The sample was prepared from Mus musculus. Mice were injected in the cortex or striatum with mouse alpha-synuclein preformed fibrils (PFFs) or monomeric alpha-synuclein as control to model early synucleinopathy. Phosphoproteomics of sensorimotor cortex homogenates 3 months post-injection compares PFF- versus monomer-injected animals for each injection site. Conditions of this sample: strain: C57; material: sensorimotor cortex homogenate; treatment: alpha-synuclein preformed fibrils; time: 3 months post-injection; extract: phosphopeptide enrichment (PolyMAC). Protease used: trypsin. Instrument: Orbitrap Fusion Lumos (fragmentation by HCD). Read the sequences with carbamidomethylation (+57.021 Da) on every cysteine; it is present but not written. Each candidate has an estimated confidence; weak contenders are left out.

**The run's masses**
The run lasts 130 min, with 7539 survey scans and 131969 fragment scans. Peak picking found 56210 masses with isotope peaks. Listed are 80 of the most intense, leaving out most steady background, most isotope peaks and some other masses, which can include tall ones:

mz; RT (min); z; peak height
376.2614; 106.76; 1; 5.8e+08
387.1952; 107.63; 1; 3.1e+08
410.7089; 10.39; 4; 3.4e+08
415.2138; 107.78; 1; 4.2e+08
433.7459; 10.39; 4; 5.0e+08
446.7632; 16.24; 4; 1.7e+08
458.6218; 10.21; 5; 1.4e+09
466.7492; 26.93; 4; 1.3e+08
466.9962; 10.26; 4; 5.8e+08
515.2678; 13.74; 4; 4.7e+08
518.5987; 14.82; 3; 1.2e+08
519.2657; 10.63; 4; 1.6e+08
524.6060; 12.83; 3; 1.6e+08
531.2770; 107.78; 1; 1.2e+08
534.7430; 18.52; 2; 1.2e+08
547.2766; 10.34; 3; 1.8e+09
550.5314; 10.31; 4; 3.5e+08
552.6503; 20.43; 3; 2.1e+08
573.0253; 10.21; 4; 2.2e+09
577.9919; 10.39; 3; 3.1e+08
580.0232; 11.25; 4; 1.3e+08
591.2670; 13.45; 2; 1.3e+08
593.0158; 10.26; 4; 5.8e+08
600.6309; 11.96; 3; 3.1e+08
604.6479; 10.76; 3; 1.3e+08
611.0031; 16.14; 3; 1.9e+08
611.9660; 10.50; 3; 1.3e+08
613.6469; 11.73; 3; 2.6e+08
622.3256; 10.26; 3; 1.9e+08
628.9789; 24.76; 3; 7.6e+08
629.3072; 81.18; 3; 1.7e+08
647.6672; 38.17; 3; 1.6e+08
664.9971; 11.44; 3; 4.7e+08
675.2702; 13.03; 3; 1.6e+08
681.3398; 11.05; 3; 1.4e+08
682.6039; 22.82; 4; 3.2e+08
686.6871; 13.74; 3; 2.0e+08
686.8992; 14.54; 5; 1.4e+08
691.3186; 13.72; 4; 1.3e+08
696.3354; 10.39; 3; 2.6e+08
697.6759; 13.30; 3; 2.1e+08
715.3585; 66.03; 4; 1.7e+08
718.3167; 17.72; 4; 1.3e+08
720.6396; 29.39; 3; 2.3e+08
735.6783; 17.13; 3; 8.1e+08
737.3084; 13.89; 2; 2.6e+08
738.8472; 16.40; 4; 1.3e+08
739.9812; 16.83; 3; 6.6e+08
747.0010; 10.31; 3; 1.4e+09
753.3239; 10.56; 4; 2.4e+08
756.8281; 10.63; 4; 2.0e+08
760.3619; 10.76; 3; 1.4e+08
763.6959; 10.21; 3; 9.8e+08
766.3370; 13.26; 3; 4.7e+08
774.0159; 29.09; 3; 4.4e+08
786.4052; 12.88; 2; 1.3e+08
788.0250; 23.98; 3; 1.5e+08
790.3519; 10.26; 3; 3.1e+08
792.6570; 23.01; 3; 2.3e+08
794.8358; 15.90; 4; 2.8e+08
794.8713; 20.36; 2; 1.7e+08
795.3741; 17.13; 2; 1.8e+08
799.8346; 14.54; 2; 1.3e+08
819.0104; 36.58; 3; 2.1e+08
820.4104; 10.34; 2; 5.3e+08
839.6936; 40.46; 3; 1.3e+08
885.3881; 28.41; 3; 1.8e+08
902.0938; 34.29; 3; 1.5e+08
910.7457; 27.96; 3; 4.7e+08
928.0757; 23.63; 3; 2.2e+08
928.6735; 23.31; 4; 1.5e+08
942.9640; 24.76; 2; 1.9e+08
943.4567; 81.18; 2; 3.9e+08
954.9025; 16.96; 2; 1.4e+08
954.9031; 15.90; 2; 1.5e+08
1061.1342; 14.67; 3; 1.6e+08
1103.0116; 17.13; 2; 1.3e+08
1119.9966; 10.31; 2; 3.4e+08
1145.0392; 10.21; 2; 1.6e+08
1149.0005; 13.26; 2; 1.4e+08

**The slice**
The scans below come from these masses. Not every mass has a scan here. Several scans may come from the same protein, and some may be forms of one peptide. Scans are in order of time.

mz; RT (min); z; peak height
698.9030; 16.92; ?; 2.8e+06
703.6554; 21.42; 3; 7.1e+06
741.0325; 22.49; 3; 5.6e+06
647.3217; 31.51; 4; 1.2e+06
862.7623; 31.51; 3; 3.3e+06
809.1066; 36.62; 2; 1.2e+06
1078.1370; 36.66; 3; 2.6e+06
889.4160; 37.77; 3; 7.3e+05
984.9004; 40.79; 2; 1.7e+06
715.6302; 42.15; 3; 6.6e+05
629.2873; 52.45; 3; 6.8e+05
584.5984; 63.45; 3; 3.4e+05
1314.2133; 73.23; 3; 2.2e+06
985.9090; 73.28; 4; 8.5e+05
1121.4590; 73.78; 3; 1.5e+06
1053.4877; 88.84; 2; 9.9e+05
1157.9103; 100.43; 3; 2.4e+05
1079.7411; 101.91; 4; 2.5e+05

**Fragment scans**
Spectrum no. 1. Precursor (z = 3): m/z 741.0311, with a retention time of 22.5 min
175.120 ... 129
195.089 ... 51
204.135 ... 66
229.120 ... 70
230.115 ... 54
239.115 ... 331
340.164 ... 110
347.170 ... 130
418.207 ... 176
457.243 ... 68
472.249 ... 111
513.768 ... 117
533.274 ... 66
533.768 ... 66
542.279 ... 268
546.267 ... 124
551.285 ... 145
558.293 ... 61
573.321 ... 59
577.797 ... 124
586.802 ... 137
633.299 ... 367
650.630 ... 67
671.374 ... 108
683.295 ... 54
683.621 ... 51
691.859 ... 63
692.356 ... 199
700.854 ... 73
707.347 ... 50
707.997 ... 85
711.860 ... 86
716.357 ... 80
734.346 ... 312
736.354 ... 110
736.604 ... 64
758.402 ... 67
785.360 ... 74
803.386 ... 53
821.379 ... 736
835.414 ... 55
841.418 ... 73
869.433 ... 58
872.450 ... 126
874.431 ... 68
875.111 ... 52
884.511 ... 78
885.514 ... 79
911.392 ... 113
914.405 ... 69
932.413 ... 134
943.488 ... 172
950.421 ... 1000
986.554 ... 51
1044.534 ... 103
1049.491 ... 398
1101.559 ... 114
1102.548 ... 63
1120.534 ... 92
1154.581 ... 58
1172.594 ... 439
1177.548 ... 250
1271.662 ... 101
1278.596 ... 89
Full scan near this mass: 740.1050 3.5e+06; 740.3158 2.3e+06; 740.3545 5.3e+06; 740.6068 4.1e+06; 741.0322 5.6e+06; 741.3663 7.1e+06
Leading candidate: KAEGATLSNATGAVESTSQAGDR, probability 0.99
Source protein: Protein kinase C and casein kinase substrate in neurons protein 1 (Pacsin1, Q61644)
Assignments:
| m/z | ion |
|---|---|
| 950.421 | y9 |
| 821.379 | y8 |
| 1172.594 | b13 |
| 1049.491 | y10 |
| 633.299 | y6 |
| 734.346 | y7 |
| 542.279 | b12-H2O++ |
| 1177.548 | y12 |
| 418.207 | y4 |
| 943.488 | b10 |
| 551.285 | b12++ |
| 586.802 | b13++ |
| 932.413 | y9-H2O |
| 347.170 | y3 |
| 175.120 | y1 |
| 872.450 | b9 |
| 577.797 | b13-H2O++ |
| 546.267 | y5 |
| 513.768 | b11-H2O++ |
| 1101.559 | b12 |
| 472.249 | b10++ |
| 671.374 | b7 |
| 1044.534 | b11 |
| 1271.662 | b14 |
| 1120.534 | y11 |
| 1278.596 | y13 |
| 700.854 | b15++ |
| 229.120 | int(VE) |
| 457.243 | b5 |
| 758.402 | b8 |
| 691.859 | b15-H2O++ |
| 558.293 | b6 |
| 1154.581 | b13-H2O |
| 230.115 | int(GAT) |

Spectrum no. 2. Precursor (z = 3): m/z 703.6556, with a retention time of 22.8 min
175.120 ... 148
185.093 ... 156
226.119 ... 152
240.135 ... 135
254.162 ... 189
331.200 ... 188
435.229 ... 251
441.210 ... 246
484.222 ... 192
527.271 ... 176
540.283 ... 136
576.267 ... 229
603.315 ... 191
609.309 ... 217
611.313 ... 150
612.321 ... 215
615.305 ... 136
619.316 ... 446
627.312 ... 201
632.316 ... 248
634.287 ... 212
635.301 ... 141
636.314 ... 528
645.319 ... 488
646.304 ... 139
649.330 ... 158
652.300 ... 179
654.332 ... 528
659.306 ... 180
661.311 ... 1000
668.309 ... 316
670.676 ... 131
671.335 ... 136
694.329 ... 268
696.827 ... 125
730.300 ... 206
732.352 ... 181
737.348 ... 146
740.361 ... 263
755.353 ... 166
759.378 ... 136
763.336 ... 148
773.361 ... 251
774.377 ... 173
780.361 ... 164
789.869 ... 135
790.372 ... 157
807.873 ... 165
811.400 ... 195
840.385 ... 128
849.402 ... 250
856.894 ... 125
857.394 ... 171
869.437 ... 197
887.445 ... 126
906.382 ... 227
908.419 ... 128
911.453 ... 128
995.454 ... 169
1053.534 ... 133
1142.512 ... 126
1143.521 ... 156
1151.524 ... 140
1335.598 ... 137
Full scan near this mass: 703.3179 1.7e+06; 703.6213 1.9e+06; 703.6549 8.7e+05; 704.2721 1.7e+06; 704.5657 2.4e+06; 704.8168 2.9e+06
Leading candidate: unidentified

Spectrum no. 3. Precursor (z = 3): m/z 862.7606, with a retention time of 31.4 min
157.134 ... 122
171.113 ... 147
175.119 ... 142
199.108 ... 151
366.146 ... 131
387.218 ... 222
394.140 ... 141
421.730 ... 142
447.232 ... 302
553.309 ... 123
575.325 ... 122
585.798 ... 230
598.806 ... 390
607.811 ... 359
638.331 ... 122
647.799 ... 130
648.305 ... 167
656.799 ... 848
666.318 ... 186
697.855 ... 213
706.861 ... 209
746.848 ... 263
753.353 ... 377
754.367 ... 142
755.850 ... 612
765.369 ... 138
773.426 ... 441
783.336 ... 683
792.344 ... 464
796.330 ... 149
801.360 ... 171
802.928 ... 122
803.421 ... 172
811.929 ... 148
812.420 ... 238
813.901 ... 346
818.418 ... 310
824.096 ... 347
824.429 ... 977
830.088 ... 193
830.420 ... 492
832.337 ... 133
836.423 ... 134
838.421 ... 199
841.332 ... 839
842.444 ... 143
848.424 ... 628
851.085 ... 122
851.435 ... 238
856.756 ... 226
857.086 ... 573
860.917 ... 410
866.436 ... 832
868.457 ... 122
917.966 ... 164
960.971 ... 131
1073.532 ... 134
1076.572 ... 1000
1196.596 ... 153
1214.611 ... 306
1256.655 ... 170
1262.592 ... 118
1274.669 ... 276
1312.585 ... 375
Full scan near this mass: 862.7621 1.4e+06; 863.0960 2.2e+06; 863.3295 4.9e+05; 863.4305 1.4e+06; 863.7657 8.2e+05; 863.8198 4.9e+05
Leading candidate: ALEQSHSLPLPTPSSTS[Phospho]PTKGNTR, probability 0.90
Source protein: Guanine nucleotide exchange factor DBS (Mcf2l, Q64096)
Assignments:
| m/z | ion |
|---|---|
| 1076.572 | b10 |
| 656.799 | y12++ |
| 866.436 | b8 |
| 848.424 | b8-H2O |
| 755.850 | y14++ |
| 857.086 | parent-NH3+++ |
| 830.420 | parent-H3PO4+++ M+1 |
| 773.426 | y7 |
| 860.917 | y16++ |
| 753.353 | b7 |
| 1312.585 | y12 |
| 607.811 | y12-H3PO4++ |
| 1214.611 | y12-H3PO4 |
| 447.232 | y4 |
| 1274.669 | b12 |
| 746.848 | y14-H2O++ |
| 856.756 | parent-H2O+++ |
| 387.218 | y7++ |
| 706.861 | y14-H3PO4++ |
| 830.088 | parent-H3PO4+++ |
| 666.318 | b6 |
| 1256.655 | b12-H2O |
| 648.305 | b6-H2O |
| 199.108 | int(PT) |
| 811.929 | y16-H3PO4++ |
| 171.113 | int(PT-CO) |
| 842.444 | y8-H3PO4 |
| 421.730 | y8-H3PO4++ |
| 175.119 | y1 |
| 960.971 | y18++ |
| 647.799 | y12-H2O++ |
| 157.134 | a2 |
| 575.325 | y5 |

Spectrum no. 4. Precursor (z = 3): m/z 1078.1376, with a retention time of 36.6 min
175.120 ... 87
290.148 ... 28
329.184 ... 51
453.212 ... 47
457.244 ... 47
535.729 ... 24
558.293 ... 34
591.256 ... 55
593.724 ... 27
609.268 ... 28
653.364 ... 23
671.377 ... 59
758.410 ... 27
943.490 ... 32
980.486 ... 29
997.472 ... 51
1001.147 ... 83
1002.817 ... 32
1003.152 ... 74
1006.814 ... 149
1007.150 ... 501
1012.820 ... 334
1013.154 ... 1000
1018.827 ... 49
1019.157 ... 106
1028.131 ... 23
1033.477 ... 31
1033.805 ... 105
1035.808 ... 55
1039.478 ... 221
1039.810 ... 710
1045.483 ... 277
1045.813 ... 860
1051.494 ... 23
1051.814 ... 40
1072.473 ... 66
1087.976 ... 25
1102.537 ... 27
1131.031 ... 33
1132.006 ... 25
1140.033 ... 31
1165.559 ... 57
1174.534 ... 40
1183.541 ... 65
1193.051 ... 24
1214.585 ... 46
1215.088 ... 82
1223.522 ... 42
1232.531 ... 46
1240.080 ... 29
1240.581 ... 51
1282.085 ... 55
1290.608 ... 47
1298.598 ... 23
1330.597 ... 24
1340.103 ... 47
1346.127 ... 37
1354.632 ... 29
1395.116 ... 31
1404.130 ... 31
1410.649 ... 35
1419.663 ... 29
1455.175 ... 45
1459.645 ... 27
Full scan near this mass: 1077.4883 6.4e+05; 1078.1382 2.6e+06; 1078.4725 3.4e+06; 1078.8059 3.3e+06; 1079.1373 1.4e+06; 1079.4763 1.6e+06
Leading candidate: KAEGATLSNATGAVESTSQAGDRGS[Phospho]VSS[Phospho]YDR, probability 0.30; or KAEGATLSNATGAVESTSQAGDRGS[Phospho]VS[Phospho]SYDR, probability 0.25; or other, probability 0.45
The doubt is over which residue is modified.
Source protein: Protein kinase C and casein kinase substrate in neurons protein 1 (Pacsin1, Q61644), if the peptide is right
Assignments, assuming the first:
| m/z | ion |
|---|---|
| 1045.813 | parent-H3PO4+++ M+1 |
| 1045.483 | parent-H3PO4+++ |
| 175.120 | y1 |
| 1072.473 | parent-NH3+++ |
| 671.377 | b7 |
| 329.184 | b3 |
| 453.212 | y3 |
| 457.244 | b5 |
| 1232.531 | y24-H3PO4++ |
| 558.293 | b6 |
| 943.490 | b10 |
| 290.148 | y2 |
| 609.268 | y5-H3PO4 |
| 758.410 | b8 |
| 593.724 | y9++ |
| 1298.598 | b27-NH3++ |
| 653.364 | b7-H2O |

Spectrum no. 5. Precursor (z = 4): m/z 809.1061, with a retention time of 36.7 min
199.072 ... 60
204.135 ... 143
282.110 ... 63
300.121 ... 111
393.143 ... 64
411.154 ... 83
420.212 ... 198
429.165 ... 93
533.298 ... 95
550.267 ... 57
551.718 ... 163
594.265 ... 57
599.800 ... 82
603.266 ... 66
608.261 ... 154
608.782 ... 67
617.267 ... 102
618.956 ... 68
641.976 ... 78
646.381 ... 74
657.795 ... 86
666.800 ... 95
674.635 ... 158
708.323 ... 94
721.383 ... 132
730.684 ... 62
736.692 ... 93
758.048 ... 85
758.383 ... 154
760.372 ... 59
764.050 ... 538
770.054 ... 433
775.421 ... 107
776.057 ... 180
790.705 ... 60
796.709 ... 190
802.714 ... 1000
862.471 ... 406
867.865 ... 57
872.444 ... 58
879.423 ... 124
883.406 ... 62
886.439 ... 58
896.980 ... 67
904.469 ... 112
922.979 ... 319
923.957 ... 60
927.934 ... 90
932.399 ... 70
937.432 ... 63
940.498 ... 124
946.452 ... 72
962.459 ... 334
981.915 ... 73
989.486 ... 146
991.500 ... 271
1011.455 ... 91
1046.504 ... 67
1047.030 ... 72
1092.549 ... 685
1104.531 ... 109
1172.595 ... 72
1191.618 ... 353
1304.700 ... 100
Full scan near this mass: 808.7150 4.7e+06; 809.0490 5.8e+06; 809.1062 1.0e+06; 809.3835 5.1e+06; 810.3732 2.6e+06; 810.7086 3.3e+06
Leading candidate: unknown

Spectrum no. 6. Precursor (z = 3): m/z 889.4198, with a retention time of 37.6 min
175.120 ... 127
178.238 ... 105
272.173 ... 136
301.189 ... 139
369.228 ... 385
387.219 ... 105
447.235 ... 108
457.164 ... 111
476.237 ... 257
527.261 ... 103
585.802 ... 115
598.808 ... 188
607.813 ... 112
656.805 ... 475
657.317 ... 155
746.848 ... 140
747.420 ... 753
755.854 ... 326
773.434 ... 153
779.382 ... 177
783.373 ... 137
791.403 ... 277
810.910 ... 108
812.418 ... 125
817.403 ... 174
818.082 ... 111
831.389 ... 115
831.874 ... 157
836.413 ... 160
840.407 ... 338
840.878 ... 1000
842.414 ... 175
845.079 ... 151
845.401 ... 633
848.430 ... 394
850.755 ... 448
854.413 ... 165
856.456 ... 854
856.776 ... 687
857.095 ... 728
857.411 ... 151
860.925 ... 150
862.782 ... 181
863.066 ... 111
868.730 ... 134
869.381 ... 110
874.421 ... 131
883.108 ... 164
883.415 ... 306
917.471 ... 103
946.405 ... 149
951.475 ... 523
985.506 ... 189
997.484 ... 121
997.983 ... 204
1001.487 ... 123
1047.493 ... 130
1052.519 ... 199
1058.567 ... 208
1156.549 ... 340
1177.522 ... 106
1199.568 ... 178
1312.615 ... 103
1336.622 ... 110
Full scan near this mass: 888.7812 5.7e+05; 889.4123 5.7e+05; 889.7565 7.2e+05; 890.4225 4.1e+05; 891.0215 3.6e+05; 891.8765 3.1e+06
Leading candidate: ALEQS[Phospho]HSLPLPTPSSTS[Phospho]PTKGNTR, probability 0.35; or ALEQSHS[Phospho]LPLPTPSSTS[Phospho]PTKGNTR, probability 0.15; or ALEQS[Phospho]HSLPLPTPSS[Phospho]TSPTKGNTR, probability 0.10; or ALEQS[Phospho]HSLPLPTPS[Phospho]STSPTKGNTR, probability 0.10; or other, probability 0.30
The doubt is over which residue is modified.
Source protein: Guanine nucleotide exchange factor DBS (Mcf2l, Q64096), if the peptide is right
Assignments, assuming the first:
| m/z | ion |
|---|---|
| 656.805 | y12++ |
| 848.430 | b8-H3PO4 |
| 1156.549 | b10 |
| 755.854 | y14++ |
| 883.415 | parent-H2O+++ |
| 1058.567 | b10-H3PO4 |
| 997.983 | b19-H3PO4++ M+1 |
| 773.434 | y7 |
| 860.925 | y16++ |
| 946.405 | b8 |
| 746.848 | y14-H2O++ |
| 175.120 | y1 |
| 997.484 | b19-H3PO4++ |
| 607.813 | y12-H3PO4++ |
| 447.235 | y4 |
| 387.219 | y7++ |
| 917.471 | y17++ |

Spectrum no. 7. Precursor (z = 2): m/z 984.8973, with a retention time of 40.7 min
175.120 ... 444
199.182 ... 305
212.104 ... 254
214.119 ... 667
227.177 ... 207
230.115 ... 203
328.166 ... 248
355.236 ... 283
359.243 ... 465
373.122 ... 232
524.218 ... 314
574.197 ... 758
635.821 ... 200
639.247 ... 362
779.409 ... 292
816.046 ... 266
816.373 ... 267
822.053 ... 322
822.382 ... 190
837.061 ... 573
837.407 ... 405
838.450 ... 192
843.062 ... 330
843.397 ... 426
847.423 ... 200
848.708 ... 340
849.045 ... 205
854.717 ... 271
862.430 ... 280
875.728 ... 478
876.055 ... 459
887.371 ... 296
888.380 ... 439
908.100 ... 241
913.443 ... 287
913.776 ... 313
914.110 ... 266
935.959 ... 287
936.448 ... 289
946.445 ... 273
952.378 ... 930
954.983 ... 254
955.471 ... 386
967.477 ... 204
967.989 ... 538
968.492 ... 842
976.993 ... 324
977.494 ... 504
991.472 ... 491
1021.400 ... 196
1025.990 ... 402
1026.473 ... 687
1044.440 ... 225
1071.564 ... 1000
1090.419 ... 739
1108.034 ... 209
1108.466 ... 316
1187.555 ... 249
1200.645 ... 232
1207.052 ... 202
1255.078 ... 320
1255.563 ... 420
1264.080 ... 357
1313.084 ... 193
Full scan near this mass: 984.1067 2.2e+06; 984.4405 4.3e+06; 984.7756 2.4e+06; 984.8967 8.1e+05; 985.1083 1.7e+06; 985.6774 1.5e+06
Leading candidate: LLQTCFSS[Phospho]PTDDSM[Oxidation]DR, probability 0.85; or other, probability 0.15
Source protein: Hsp70-binding protein 1 (Hspbp1, Q99P31)
Assignments:
| m/z | ion |
|---|---|
| 952.378 | y8 |
| 175.120 | y1 |
| 888.380 | y8-CH4SO |
| 639.247 | y5 |
| 524.218 | y4 |
| 199.182 | a2 |
| 355.236 | b3 |
| 227.177 | b2 |
| 1021.400 | y9-H3PO4 |

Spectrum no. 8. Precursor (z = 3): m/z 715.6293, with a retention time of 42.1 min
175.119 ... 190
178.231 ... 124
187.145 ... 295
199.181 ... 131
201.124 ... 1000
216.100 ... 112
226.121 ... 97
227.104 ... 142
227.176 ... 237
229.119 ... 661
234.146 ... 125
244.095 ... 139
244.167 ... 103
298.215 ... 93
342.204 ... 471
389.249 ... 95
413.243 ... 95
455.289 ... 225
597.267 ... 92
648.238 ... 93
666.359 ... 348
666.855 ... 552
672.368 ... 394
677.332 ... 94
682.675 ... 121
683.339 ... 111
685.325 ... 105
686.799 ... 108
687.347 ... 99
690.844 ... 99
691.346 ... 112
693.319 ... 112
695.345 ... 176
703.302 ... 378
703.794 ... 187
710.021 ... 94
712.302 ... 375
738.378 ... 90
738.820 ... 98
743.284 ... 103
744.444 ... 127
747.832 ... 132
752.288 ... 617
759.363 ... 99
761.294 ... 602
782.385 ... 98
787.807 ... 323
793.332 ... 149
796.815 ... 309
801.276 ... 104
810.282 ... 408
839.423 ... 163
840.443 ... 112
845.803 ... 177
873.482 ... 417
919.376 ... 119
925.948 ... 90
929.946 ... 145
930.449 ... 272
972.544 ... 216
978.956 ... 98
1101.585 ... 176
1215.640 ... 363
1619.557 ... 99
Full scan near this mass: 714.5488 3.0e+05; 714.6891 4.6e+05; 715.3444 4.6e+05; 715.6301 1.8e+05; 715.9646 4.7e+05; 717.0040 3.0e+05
Leading candidate: DIILAPESCEGS[Phospho]PSS[Phospho]AHSK, probability 0.35; or DIILAPES[Phospho]CEGSPSS[Phospho]AHSK, probability 0.20; or DIILAPESCEGS[Phospho]PS[Phospho]SAHSK, probability 0.15; or DIILAPES[Phospho]CEGSPS[Phospho]SAHSK, probability 0.10; or other, probability 0.20
The doubt is over which residue is modified.
Source protein: Lethal(2) giant larvae protein homolog 1 (Llgl1, Q80Y17), if the peptide is right
Assignments, assuming the first:
| m/z | ion |
|---|---|
| 201.124 | a2 |
| 229.119 | b2 |
| 761.294 | y14-H3PO4++ |
| 342.204 | b3 |
| 810.282 | y14++ |
| 796.815 | y15-H3PO4++ |
| 455.289 | b4 |
| 845.803 | y15++ |
| 695.345 | y7-H3PO4 |
| 793.332 | y7 |
| 234.146 | y2 |
| 919.376 | y9-H3PO4 |
| 801.276 | y14-H2O++ |
| 1619.557 | y14 |
| 298.215 | int(ILA) |
| 648.238 | y12-H3PO4++ |

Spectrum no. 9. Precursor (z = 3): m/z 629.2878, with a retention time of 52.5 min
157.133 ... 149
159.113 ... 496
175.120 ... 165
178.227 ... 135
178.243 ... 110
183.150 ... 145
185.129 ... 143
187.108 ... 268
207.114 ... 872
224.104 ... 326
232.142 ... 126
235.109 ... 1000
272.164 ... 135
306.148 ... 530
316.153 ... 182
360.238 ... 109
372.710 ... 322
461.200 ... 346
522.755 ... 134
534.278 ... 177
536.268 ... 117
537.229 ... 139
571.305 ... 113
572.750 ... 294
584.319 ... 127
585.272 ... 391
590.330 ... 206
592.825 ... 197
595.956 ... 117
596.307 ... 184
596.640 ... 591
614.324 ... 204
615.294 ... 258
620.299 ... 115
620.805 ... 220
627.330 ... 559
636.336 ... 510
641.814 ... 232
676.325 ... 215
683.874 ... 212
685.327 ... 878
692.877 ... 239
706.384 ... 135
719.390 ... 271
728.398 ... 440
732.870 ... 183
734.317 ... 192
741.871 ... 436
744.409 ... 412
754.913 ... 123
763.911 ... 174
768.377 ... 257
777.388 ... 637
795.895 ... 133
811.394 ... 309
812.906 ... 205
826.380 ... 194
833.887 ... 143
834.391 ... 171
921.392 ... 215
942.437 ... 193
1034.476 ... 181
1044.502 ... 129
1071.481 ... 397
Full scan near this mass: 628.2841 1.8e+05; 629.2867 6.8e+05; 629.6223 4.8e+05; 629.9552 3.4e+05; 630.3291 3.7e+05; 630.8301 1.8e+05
Leading candidate: YAALSLS[Phospho]ETS[Phospho]LTEKGR, probability 0.45; or YAALSLS[Phospho]ET[Phospho]SLTEKGR, probability 0.35; or YAALSLSET[Phospho]S[Phospho]LTEKGR, probability 0.15
The doubt is over which residue is modified.
Source protein: Apical junction component 1 homolog (Ajm1, A2AJA9)
Assignments, assuming the first:
| m/z | ion |
|---|---|
| 235.109 | b2 |
| 685.327 | y12-H3PO4++ |
| 207.114 | a2 |
| 777.388 | y14-H3PO4++ |
| 306.148 | b3 |
| 741.871 | y13-H3PO4++ |
| 585.272 | y10-H3PO4++ |
| 641.814 | y11-H3PO4++ |
| 590.330 | y5 |
| 812.906 | y15-H3PO4++ |
| 826.380 | y14++ |
| 734.317 | y12++ |
| 175.120 | y1 |
| 272.164 | int(ALS) |
| 232.142 | y2 |
| 360.238 | y3 |

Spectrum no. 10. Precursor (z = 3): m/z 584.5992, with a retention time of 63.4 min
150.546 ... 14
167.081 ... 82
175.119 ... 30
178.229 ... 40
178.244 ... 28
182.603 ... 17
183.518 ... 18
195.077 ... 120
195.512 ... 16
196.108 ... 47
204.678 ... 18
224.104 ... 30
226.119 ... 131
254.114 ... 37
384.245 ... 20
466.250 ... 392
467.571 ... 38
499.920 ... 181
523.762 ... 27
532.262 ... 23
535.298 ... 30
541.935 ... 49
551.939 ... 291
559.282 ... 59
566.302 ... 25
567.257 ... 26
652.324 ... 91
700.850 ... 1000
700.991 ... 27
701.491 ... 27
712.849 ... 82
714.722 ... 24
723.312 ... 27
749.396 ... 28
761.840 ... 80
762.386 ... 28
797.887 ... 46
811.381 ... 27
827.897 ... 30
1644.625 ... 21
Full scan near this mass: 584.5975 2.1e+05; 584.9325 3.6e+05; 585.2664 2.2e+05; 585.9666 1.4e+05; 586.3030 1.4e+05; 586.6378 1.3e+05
Leading candidate: SS[Phospho]PPWADWGPRPYR, probability 0.65; or S[Phospho]SPPWADWGPRPYR, probability 0.25
The doubt is over which residue is modified.
Source protein: Apical junction component 1 homolog (Ajm1, A2AJA9)
Assignments, assuming the first:
| m/z | ion |
|---|---|
| 700.850 | y11++ |
| 466.250 | y7++ |
| 551.939 | parent-H3PO4+++ |
| 499.920 | y12+++ |
| 652.324 | y10++ |
| 559.282 | y9++ |
| 467.571 | y11+++ |
| 254.114 | b3-H3PO4 |
| 175.119 | y1 |
| 523.762 | y8++ |
| 723.312 | b7-H3PO4 |
| 567.257 | int(PPWAD) |

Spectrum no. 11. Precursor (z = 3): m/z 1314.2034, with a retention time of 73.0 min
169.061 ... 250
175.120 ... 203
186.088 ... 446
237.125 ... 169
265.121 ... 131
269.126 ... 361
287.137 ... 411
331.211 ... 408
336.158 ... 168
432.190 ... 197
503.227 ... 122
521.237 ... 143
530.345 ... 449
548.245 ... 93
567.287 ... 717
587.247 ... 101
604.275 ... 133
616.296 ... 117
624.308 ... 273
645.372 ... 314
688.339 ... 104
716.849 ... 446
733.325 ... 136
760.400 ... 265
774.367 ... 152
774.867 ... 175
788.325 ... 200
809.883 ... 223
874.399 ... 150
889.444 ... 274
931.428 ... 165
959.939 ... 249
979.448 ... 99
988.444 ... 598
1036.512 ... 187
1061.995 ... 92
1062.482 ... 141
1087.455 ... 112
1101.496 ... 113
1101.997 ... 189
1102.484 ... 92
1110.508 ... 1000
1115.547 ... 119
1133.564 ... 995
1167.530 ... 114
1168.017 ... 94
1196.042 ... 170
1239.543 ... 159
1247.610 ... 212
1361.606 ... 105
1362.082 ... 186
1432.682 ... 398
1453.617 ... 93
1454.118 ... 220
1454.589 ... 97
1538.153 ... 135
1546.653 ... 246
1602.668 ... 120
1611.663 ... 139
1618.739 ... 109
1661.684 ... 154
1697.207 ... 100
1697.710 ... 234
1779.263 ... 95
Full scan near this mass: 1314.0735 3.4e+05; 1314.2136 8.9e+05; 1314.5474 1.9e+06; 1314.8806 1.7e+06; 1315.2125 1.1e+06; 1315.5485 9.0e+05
Leading candidate: GQTYATEWS[Phospho]DDESGNPFGGNEAN[Deamidated]GGANPFEDDAKGVR, probability 0.90
Source protein: Protein kinase C and casein kinase substrate in neurons protein 1 (Pacsin1, Q61644)
Assignments:
| m/z | ion |
|---|---|
| 1110.508 | y22++ |
| 1133.564 | y10 |
| 567.287 | y10++ |
| 988.444 | y20++ |
| 530.345 | y5 |
| 186.088 | b2 |
| 716.849 | y14++ |
| 287.137 | b3 |
| 331.211 | y3 |
| 1432.682 | y14 |
| 269.126 | b3-H2O |
| 645.372 | y6 |
| 889.444 | y8 |
| 624.308 | y11++ |
| 760.400 | y7 |
| 169.061 | b2-NH3 |
| 959.939 | y19++ |
| 1546.653 | y30-H3PO4++ |
| 809.883 | y16++ |
| 1454.118 | y29-H3PO4++ M+1 |
| 1247.610 | y11 |
| 175.120 | y1 |
| 432.190 | b4-H2O |
| 1101.997 | y22-NH3++ |
| 1036.512 | y9 |
| 774.867 | y15++ M+1 |
| 1196.042 | y24++ |
| 237.125 | int(TY-CO) |
| 336.158 | int(TYA) |
| 931.428 | y18++ |
| 774.367 | y15++ |
| 874.399 | y17++ |
| 521.237 | b5 |
| 733.325 | b7-H2O |
| 604.275 | b6-H2O |
| 265.121 | int(TY) |
| 503.227 | b5-H2O |
| 1115.547 | y10-H2O |
| 1167.530 | y23++ |
| 1101.496 | y22-H2O++ |
| 688.339 | y13++ |
| 979.448 | y20-H2O++ |
| 1453.617 | y29-H3PO4++ |

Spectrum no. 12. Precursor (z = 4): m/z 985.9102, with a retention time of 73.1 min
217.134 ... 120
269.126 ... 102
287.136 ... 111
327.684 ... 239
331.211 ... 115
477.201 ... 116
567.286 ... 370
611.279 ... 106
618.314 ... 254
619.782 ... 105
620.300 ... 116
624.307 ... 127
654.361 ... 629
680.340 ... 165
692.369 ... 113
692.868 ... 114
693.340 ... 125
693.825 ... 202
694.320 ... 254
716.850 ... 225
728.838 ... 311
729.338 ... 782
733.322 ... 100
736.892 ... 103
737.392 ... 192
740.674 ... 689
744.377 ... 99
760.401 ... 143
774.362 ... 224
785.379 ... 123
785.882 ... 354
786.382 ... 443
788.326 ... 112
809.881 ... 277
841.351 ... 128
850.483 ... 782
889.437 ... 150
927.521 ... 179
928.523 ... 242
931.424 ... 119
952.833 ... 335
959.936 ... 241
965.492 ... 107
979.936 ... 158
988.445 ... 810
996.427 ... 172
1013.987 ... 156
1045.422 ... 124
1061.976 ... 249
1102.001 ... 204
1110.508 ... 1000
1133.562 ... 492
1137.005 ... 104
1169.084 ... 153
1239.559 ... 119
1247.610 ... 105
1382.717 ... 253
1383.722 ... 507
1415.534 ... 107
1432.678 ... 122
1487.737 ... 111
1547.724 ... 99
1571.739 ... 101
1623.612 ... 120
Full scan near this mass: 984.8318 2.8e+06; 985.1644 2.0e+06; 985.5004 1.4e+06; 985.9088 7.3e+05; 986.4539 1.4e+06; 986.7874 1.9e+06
The same neutral mass as scan 11, in a different charge state and at about the same time. The peaks in common include that scan's y14, y14++, y15++, y16++, y18++, y19++, y20++ and y22++.
Leading candidate: GQTYATEWS[Phospho]DDESGNPFGGNEAN[Deamidated]GGANPFEDDAKGVR, probability 0.90
Source protein: Protein kinase C and casein kinase substrate in neurons protein 1 (Pacsin1, Q61644)
Assignments:
| m/z | ion |
|---|---|
| 1110.508 | y22++ |
| 988.445 | y20++ |
| 740.674 | y22+++ |
| 1133.562 | y10 |
| 567.286 | y10++ |
| 809.881 | y16++ |
| 1061.976 | y21++ |
| 959.936 | y19++ |
| 716.850 | y14++ |
| 774.362 | y15++ |
| 1102.001 | y22-NH3++ |
| 979.936 | y20-NH3++ |
| 889.437 | y8 |
| 760.401 | y7 |
| 624.307 | y11++ |
| 1432.678 | y14 |
| 1623.612 | b15-H3PO4 |
| 931.424 | y18++ |
| 1239.559 | y25++ |
| 331.211 | y3 |
| 287.136 | b3 |
| 1247.610 | y11 |
| 269.126 | b3-H2O |
| 733.322 | b7-H2O |
| 1547.724 | y15 |

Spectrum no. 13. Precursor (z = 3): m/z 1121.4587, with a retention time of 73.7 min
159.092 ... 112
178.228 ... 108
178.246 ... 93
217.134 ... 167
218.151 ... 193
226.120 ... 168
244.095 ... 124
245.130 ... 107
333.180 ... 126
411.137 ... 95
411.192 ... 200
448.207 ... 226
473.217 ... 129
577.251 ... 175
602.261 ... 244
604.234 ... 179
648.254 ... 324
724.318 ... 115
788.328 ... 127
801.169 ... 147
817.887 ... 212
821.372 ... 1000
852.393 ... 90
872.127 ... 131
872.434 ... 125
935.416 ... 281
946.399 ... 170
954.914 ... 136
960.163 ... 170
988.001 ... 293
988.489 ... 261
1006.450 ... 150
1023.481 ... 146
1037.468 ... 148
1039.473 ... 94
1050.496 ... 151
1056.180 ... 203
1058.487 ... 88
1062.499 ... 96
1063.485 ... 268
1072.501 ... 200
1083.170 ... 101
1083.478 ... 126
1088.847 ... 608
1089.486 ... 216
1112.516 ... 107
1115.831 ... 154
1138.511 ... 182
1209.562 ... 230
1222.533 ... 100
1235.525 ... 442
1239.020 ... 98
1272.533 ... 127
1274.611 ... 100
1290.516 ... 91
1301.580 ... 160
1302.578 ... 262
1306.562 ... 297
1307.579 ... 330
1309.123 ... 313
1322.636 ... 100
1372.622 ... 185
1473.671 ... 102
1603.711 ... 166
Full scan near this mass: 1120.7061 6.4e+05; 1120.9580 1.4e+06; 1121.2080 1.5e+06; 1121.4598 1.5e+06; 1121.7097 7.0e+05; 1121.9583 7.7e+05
Leading candidate: TYATEWSDDESGNPFGGNEANGGANPFEDDAK, probability 0.90
Source protein: Protein kinase C and casein kinase substrate in neurons protein 1 (Pacsin1, Q61644)
Assignments:
| m/z | ion |
|---|---|
| 821.372 | y7 |
| 935.416 | y8 |
| 1063.485 | y10 |
| 602.261 | int(PFGGNE) |
| 448.207 | y4 |
| 411.192 | y7++ |
| 218.151 | y2 |
| 577.251 | y5 |
| 1006.450 | y9 |
| 473.217 | int(PFGGN) |
| 333.180 | y3 |
| 724.318 | y6 |
| 159.092 | imm. W |

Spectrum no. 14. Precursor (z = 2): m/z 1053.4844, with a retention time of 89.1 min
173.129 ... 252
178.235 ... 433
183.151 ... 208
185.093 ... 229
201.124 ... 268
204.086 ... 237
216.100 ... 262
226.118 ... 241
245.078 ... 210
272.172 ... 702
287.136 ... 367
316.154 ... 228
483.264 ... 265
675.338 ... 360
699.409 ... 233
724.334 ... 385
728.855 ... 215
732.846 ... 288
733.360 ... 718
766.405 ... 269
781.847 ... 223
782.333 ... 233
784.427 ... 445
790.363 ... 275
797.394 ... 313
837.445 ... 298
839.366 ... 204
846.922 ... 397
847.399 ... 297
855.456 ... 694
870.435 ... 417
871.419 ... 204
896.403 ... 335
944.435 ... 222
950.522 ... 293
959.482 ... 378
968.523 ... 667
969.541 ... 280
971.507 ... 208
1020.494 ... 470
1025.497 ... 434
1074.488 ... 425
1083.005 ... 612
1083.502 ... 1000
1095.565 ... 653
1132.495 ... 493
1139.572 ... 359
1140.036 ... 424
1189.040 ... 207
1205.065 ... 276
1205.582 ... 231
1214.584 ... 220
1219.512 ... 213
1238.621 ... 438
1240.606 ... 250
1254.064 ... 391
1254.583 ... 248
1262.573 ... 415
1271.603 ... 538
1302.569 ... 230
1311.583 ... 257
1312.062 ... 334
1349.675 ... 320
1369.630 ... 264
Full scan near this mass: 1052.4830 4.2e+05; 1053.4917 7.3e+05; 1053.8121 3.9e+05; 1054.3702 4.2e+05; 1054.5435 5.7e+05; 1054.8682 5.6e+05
Leading candidate: no reliable match

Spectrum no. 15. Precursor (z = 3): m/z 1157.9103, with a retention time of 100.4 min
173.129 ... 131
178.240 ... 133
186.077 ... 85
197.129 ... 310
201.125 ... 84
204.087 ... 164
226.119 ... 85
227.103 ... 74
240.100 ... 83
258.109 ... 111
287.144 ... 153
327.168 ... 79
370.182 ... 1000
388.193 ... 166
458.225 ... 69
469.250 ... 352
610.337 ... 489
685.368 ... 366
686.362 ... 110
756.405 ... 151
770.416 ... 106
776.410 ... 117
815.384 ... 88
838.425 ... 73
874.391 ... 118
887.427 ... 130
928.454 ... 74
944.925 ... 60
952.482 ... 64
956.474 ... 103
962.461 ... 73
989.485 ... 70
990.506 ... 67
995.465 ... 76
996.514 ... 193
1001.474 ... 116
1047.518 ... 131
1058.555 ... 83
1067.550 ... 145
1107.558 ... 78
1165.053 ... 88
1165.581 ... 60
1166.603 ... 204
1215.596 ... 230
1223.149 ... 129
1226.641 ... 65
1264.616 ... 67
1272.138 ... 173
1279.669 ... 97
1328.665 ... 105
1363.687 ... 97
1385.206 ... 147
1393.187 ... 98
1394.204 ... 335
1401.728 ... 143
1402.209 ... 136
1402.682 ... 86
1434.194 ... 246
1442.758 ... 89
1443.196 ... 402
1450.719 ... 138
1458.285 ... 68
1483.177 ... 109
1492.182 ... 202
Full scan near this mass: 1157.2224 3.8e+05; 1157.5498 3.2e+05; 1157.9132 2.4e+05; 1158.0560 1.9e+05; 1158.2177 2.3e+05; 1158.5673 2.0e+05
Leading candidate: SLEQLDELITDLVIDSRS[Phospho]PAQAPEPAAEGLGR with an M+1 precursor, probability 0.90; or SLEQLDELITDLVIDS[Phospho]RSPAQAPEPAAEGLGR with an M+1 precursor, probability 0.10
The doubt is over which residue is modified.
Source protein: Apical junction component 1 homolog (Ajm1, A2AJA9)
Assignments, assuming the first:
| m/z | ion |
|---|---|
| 1215.596 | y23++ |
| 1166.603 | y23-H3PO4++ |
| 996.514 | y10 |
| 1272.138 | y24++ |
| 1067.550 | y11 |
| 1401.728 | y27-H3PO4++ |
| 1450.719 | y27++ |
| 173.129 | a2 |
| 887.427 | y17++ |
| 1223.149 | y24-H3PO4++ |
| 1001.474 | y19++ |
| 258.109 | int(AEG) |
| 770.416 | y8 |
| 1328.665 | y25++ |
| 1393.187 | y26++ |
| 1363.687 | y14 |
| 1279.669 | y25-H3PO4++ |
| 1165.053 | y22++ |
| 815.384 | b7 |
| 201.125 | b2 |
| 240.100 | int(AEG-H2O) |
| 1058.555 | y21-H3PO4++ |
| 1107.558 | y21++ |
| 928.454 | b8 |
| 838.425 | y17-H3PO4++ |
| 458.225 | b4 |
| 1458.285 | y28-H3PO4++ |
| 952.482 | y19-H3PO4++ |
| 944.925 | y18++ |

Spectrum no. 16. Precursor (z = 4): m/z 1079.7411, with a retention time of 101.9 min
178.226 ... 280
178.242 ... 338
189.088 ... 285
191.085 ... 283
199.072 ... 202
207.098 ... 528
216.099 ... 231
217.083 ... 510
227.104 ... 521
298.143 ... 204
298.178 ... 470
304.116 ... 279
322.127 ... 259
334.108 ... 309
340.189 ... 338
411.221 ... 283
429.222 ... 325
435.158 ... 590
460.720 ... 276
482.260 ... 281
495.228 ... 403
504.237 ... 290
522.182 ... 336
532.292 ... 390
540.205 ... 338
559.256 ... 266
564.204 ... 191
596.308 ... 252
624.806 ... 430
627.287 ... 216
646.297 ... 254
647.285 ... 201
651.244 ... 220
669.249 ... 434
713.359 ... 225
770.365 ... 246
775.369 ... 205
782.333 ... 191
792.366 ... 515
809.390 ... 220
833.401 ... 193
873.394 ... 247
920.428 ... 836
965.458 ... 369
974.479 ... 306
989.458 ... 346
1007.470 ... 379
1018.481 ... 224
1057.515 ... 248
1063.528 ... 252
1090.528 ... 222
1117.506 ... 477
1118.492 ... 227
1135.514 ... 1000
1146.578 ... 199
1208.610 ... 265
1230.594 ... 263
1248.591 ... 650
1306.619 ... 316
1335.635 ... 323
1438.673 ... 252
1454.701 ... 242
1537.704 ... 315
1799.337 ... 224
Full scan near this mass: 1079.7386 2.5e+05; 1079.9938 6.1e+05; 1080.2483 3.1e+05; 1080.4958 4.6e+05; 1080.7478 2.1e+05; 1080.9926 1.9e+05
Leading candidate: SPLMSEFQSQISSNPELAAIFES[Phospho]IQKDSSSTNLESMDTS, probability 0.20; or SPLMSEFQSQISSNPELAAIFESIQKDSSS[Phospho]TNLESMDTS, probability 0.15; or SPLMSEFQSQISSNPELAAIFESIQKDSS[Phospho]STNLESMDTS, probability 0.15; or SPLMSEFQSQISSNPELAAIFESIQKDS[Phospho]SSTNLESMDTS, probability 0.15; or other, probability 0.35
The doubt is over which residue is modified.
Source protein: Cullin-associated NEDD8-dissociated protein 1 (Cand1, Q6ZQ38), if the peptide is right
Assignments, assuming the first:
| m/z | ion |
|---|---|
| 1135.514 | b10 |
| 920.428 | b8 |
| 1248.591 | b11 |
| 435.158 | y4-H2O |
| 207.098 | y2 |
| 227.104 | int(PE) |
| 792.366 | b7 |
| 217.083 | int(SE) |
| 1117.506 | b10-H2O |
| 298.178 | b3 |
| 669.249 | y6 |
| 1007.470 | b9 |
| 989.458 | b9-H2O |
| 340.189 | int(PEL) |
| 540.205 | y5 |
| 522.182 | y5-H2O |
| 429.222 | b4 |
| 1335.635 | b12 |
| 334.108 | int(SMD) |
| 189.088 | y2-H2O |
| 304.116 | y3-H2O |
| 1230.594 | b11-H2O |
| 322.127 | y3 |
| 216.099 | int(QS) |
| 1118.492 | b10-NH3 |
| 651.244 | y6-H2O |
| 627.287 | b6-H2O |
| 199.072 | int(SE-H2O) |
| 782.333 | y7 |

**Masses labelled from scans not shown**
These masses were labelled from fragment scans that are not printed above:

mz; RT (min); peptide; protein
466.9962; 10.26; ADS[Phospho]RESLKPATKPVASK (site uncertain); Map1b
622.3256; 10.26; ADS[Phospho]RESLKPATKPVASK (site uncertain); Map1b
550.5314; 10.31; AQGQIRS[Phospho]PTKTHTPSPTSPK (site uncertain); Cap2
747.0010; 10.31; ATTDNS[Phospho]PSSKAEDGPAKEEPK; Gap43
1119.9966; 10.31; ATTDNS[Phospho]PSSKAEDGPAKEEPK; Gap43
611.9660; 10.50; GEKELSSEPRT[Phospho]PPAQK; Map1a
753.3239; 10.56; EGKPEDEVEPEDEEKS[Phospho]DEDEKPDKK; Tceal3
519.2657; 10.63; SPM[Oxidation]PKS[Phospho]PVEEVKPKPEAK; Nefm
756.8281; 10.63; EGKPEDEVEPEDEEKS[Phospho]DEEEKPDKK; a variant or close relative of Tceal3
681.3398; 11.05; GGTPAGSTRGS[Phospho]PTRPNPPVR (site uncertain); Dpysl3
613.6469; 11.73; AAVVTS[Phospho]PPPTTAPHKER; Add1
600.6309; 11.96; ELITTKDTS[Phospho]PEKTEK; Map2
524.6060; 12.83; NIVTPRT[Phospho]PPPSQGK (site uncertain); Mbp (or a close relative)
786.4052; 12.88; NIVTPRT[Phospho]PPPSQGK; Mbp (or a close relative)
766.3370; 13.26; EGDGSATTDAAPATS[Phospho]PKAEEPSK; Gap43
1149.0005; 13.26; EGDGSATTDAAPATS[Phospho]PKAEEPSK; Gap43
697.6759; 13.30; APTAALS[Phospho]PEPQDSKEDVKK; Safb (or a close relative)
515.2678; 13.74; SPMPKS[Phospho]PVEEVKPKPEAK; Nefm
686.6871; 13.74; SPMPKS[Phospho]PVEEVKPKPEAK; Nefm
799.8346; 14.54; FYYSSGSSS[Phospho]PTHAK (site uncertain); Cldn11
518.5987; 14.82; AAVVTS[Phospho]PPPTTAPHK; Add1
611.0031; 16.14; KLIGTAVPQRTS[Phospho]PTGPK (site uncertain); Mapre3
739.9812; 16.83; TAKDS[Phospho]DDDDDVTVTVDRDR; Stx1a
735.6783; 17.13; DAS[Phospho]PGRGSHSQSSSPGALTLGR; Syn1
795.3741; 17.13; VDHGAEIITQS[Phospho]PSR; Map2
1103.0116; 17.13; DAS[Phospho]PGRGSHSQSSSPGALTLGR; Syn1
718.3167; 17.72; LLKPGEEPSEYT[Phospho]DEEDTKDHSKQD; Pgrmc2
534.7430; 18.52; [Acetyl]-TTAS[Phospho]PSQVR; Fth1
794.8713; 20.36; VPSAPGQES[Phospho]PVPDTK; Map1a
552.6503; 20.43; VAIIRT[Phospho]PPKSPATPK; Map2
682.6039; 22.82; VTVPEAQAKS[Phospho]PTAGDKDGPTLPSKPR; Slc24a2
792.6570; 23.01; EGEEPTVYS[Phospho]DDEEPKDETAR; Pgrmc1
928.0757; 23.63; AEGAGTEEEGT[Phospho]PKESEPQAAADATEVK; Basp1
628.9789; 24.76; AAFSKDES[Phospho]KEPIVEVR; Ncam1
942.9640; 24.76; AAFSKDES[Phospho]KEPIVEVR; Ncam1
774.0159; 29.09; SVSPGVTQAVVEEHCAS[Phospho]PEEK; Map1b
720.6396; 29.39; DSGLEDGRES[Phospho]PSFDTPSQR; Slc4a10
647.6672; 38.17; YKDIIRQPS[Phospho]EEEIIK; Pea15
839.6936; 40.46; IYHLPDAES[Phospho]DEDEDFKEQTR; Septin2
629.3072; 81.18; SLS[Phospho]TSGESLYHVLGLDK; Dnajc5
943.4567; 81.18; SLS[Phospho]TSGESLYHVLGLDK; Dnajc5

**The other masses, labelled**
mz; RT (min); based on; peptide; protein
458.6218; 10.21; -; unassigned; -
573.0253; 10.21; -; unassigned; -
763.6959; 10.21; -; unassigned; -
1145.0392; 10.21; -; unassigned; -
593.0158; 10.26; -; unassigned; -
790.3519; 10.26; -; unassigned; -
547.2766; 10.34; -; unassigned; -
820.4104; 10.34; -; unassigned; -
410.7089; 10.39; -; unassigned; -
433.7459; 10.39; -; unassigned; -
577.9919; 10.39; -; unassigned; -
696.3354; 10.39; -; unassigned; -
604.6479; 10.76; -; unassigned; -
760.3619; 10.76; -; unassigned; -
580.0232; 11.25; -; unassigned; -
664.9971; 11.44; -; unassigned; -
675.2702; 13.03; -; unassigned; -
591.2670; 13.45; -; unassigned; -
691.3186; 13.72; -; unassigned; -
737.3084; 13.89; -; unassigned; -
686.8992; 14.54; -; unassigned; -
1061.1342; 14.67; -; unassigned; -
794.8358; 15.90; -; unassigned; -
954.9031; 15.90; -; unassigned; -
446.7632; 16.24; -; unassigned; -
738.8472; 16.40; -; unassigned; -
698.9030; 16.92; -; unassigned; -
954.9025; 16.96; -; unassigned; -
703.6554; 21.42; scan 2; unassigned; -
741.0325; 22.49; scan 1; KAEGATLSNATGAVESTSQAGDR; Pacsin1
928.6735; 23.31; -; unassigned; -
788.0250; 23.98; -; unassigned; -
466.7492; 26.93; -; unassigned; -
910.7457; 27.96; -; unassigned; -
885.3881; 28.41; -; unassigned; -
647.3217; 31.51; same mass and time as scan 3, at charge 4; ALEQSHSLPLPTPSSTS[Phospho]PTKGNTR; Mcf2l
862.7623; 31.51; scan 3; ALEQSHSLPLPTPSSTS[Phospho]PTKGNTR; Mcf2l
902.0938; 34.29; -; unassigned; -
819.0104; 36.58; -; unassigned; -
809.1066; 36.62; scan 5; unassigned; -
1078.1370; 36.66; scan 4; KAEGATLSNATGAVESTSQAGDRGS[Phospho]VSS[Phospho]YDR (only a guess); Pacsin1, if the peptide is right
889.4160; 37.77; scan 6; ALEQS[Phospho]HSLPLPTPSSTS[Phospho]PTKGNTR (only a guess); Mcf2l, if the peptide is right
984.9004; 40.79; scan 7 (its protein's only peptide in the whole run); LLQTCFSS[Phospho]PTDDSM[Oxidation]DR; Hspbp1 (rests on one peptide)
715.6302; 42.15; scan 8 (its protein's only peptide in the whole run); DIILAPESCEGS[Phospho]PSS[Phospho]AHSK (only a guess); Llgl1, if the peptide is right (rests on one peptide)
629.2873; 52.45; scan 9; YAALSLS[Phospho]ETS[Phospho]LTEKGR (site uncertain); Ajm1
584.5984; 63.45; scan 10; SS[Phospho]PPWADWGPRPYR (site uncertain); Ajm1
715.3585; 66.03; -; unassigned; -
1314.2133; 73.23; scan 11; GQTYATEWS[Phospho]DDESGNPFGGNEAN[Deamidated]GGANPFEDDAKGVR; Pacsin1
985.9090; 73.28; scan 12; GQTYATEWS[Phospho]DDESGNPFGGNEAN[Deamidated]GGANPFEDDAKGVR; Pacsin1
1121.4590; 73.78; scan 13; TYATEWSDDESGNPFGGNEANGGANPFEDDAK; Pacsin1
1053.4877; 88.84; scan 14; unassigned; -
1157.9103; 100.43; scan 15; SLEQLDELITDLVIDSRS[Phospho]PAQAPEPAAEGLGR with an M+1 precursor (site uncertain); Ajm1
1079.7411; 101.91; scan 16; SPLMSEFQSQISSNPELAAIFES[Phospho]IQKDSSSTNLESMDTS (only a guess); Cand1, if the peptide is right
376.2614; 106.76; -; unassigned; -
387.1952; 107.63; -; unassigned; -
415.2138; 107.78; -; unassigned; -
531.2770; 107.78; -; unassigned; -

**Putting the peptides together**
- Scans 1, 11, 12 and 13: 3 peptides of Protein kinase C and casein kinase substrate in neurons protein 1 (Pacsin1, Q61644). These scans cover residues 319-341 and 350-386 of its 441 residues. Scan 4 may belong here too.
- Scans 9, 10 and 15: 3 peptides of Apical junction component 1 homolog (Ajm1, A2AJA9). These scans cover residues 397-410, 503-518 and 576-607 of its 974 residues.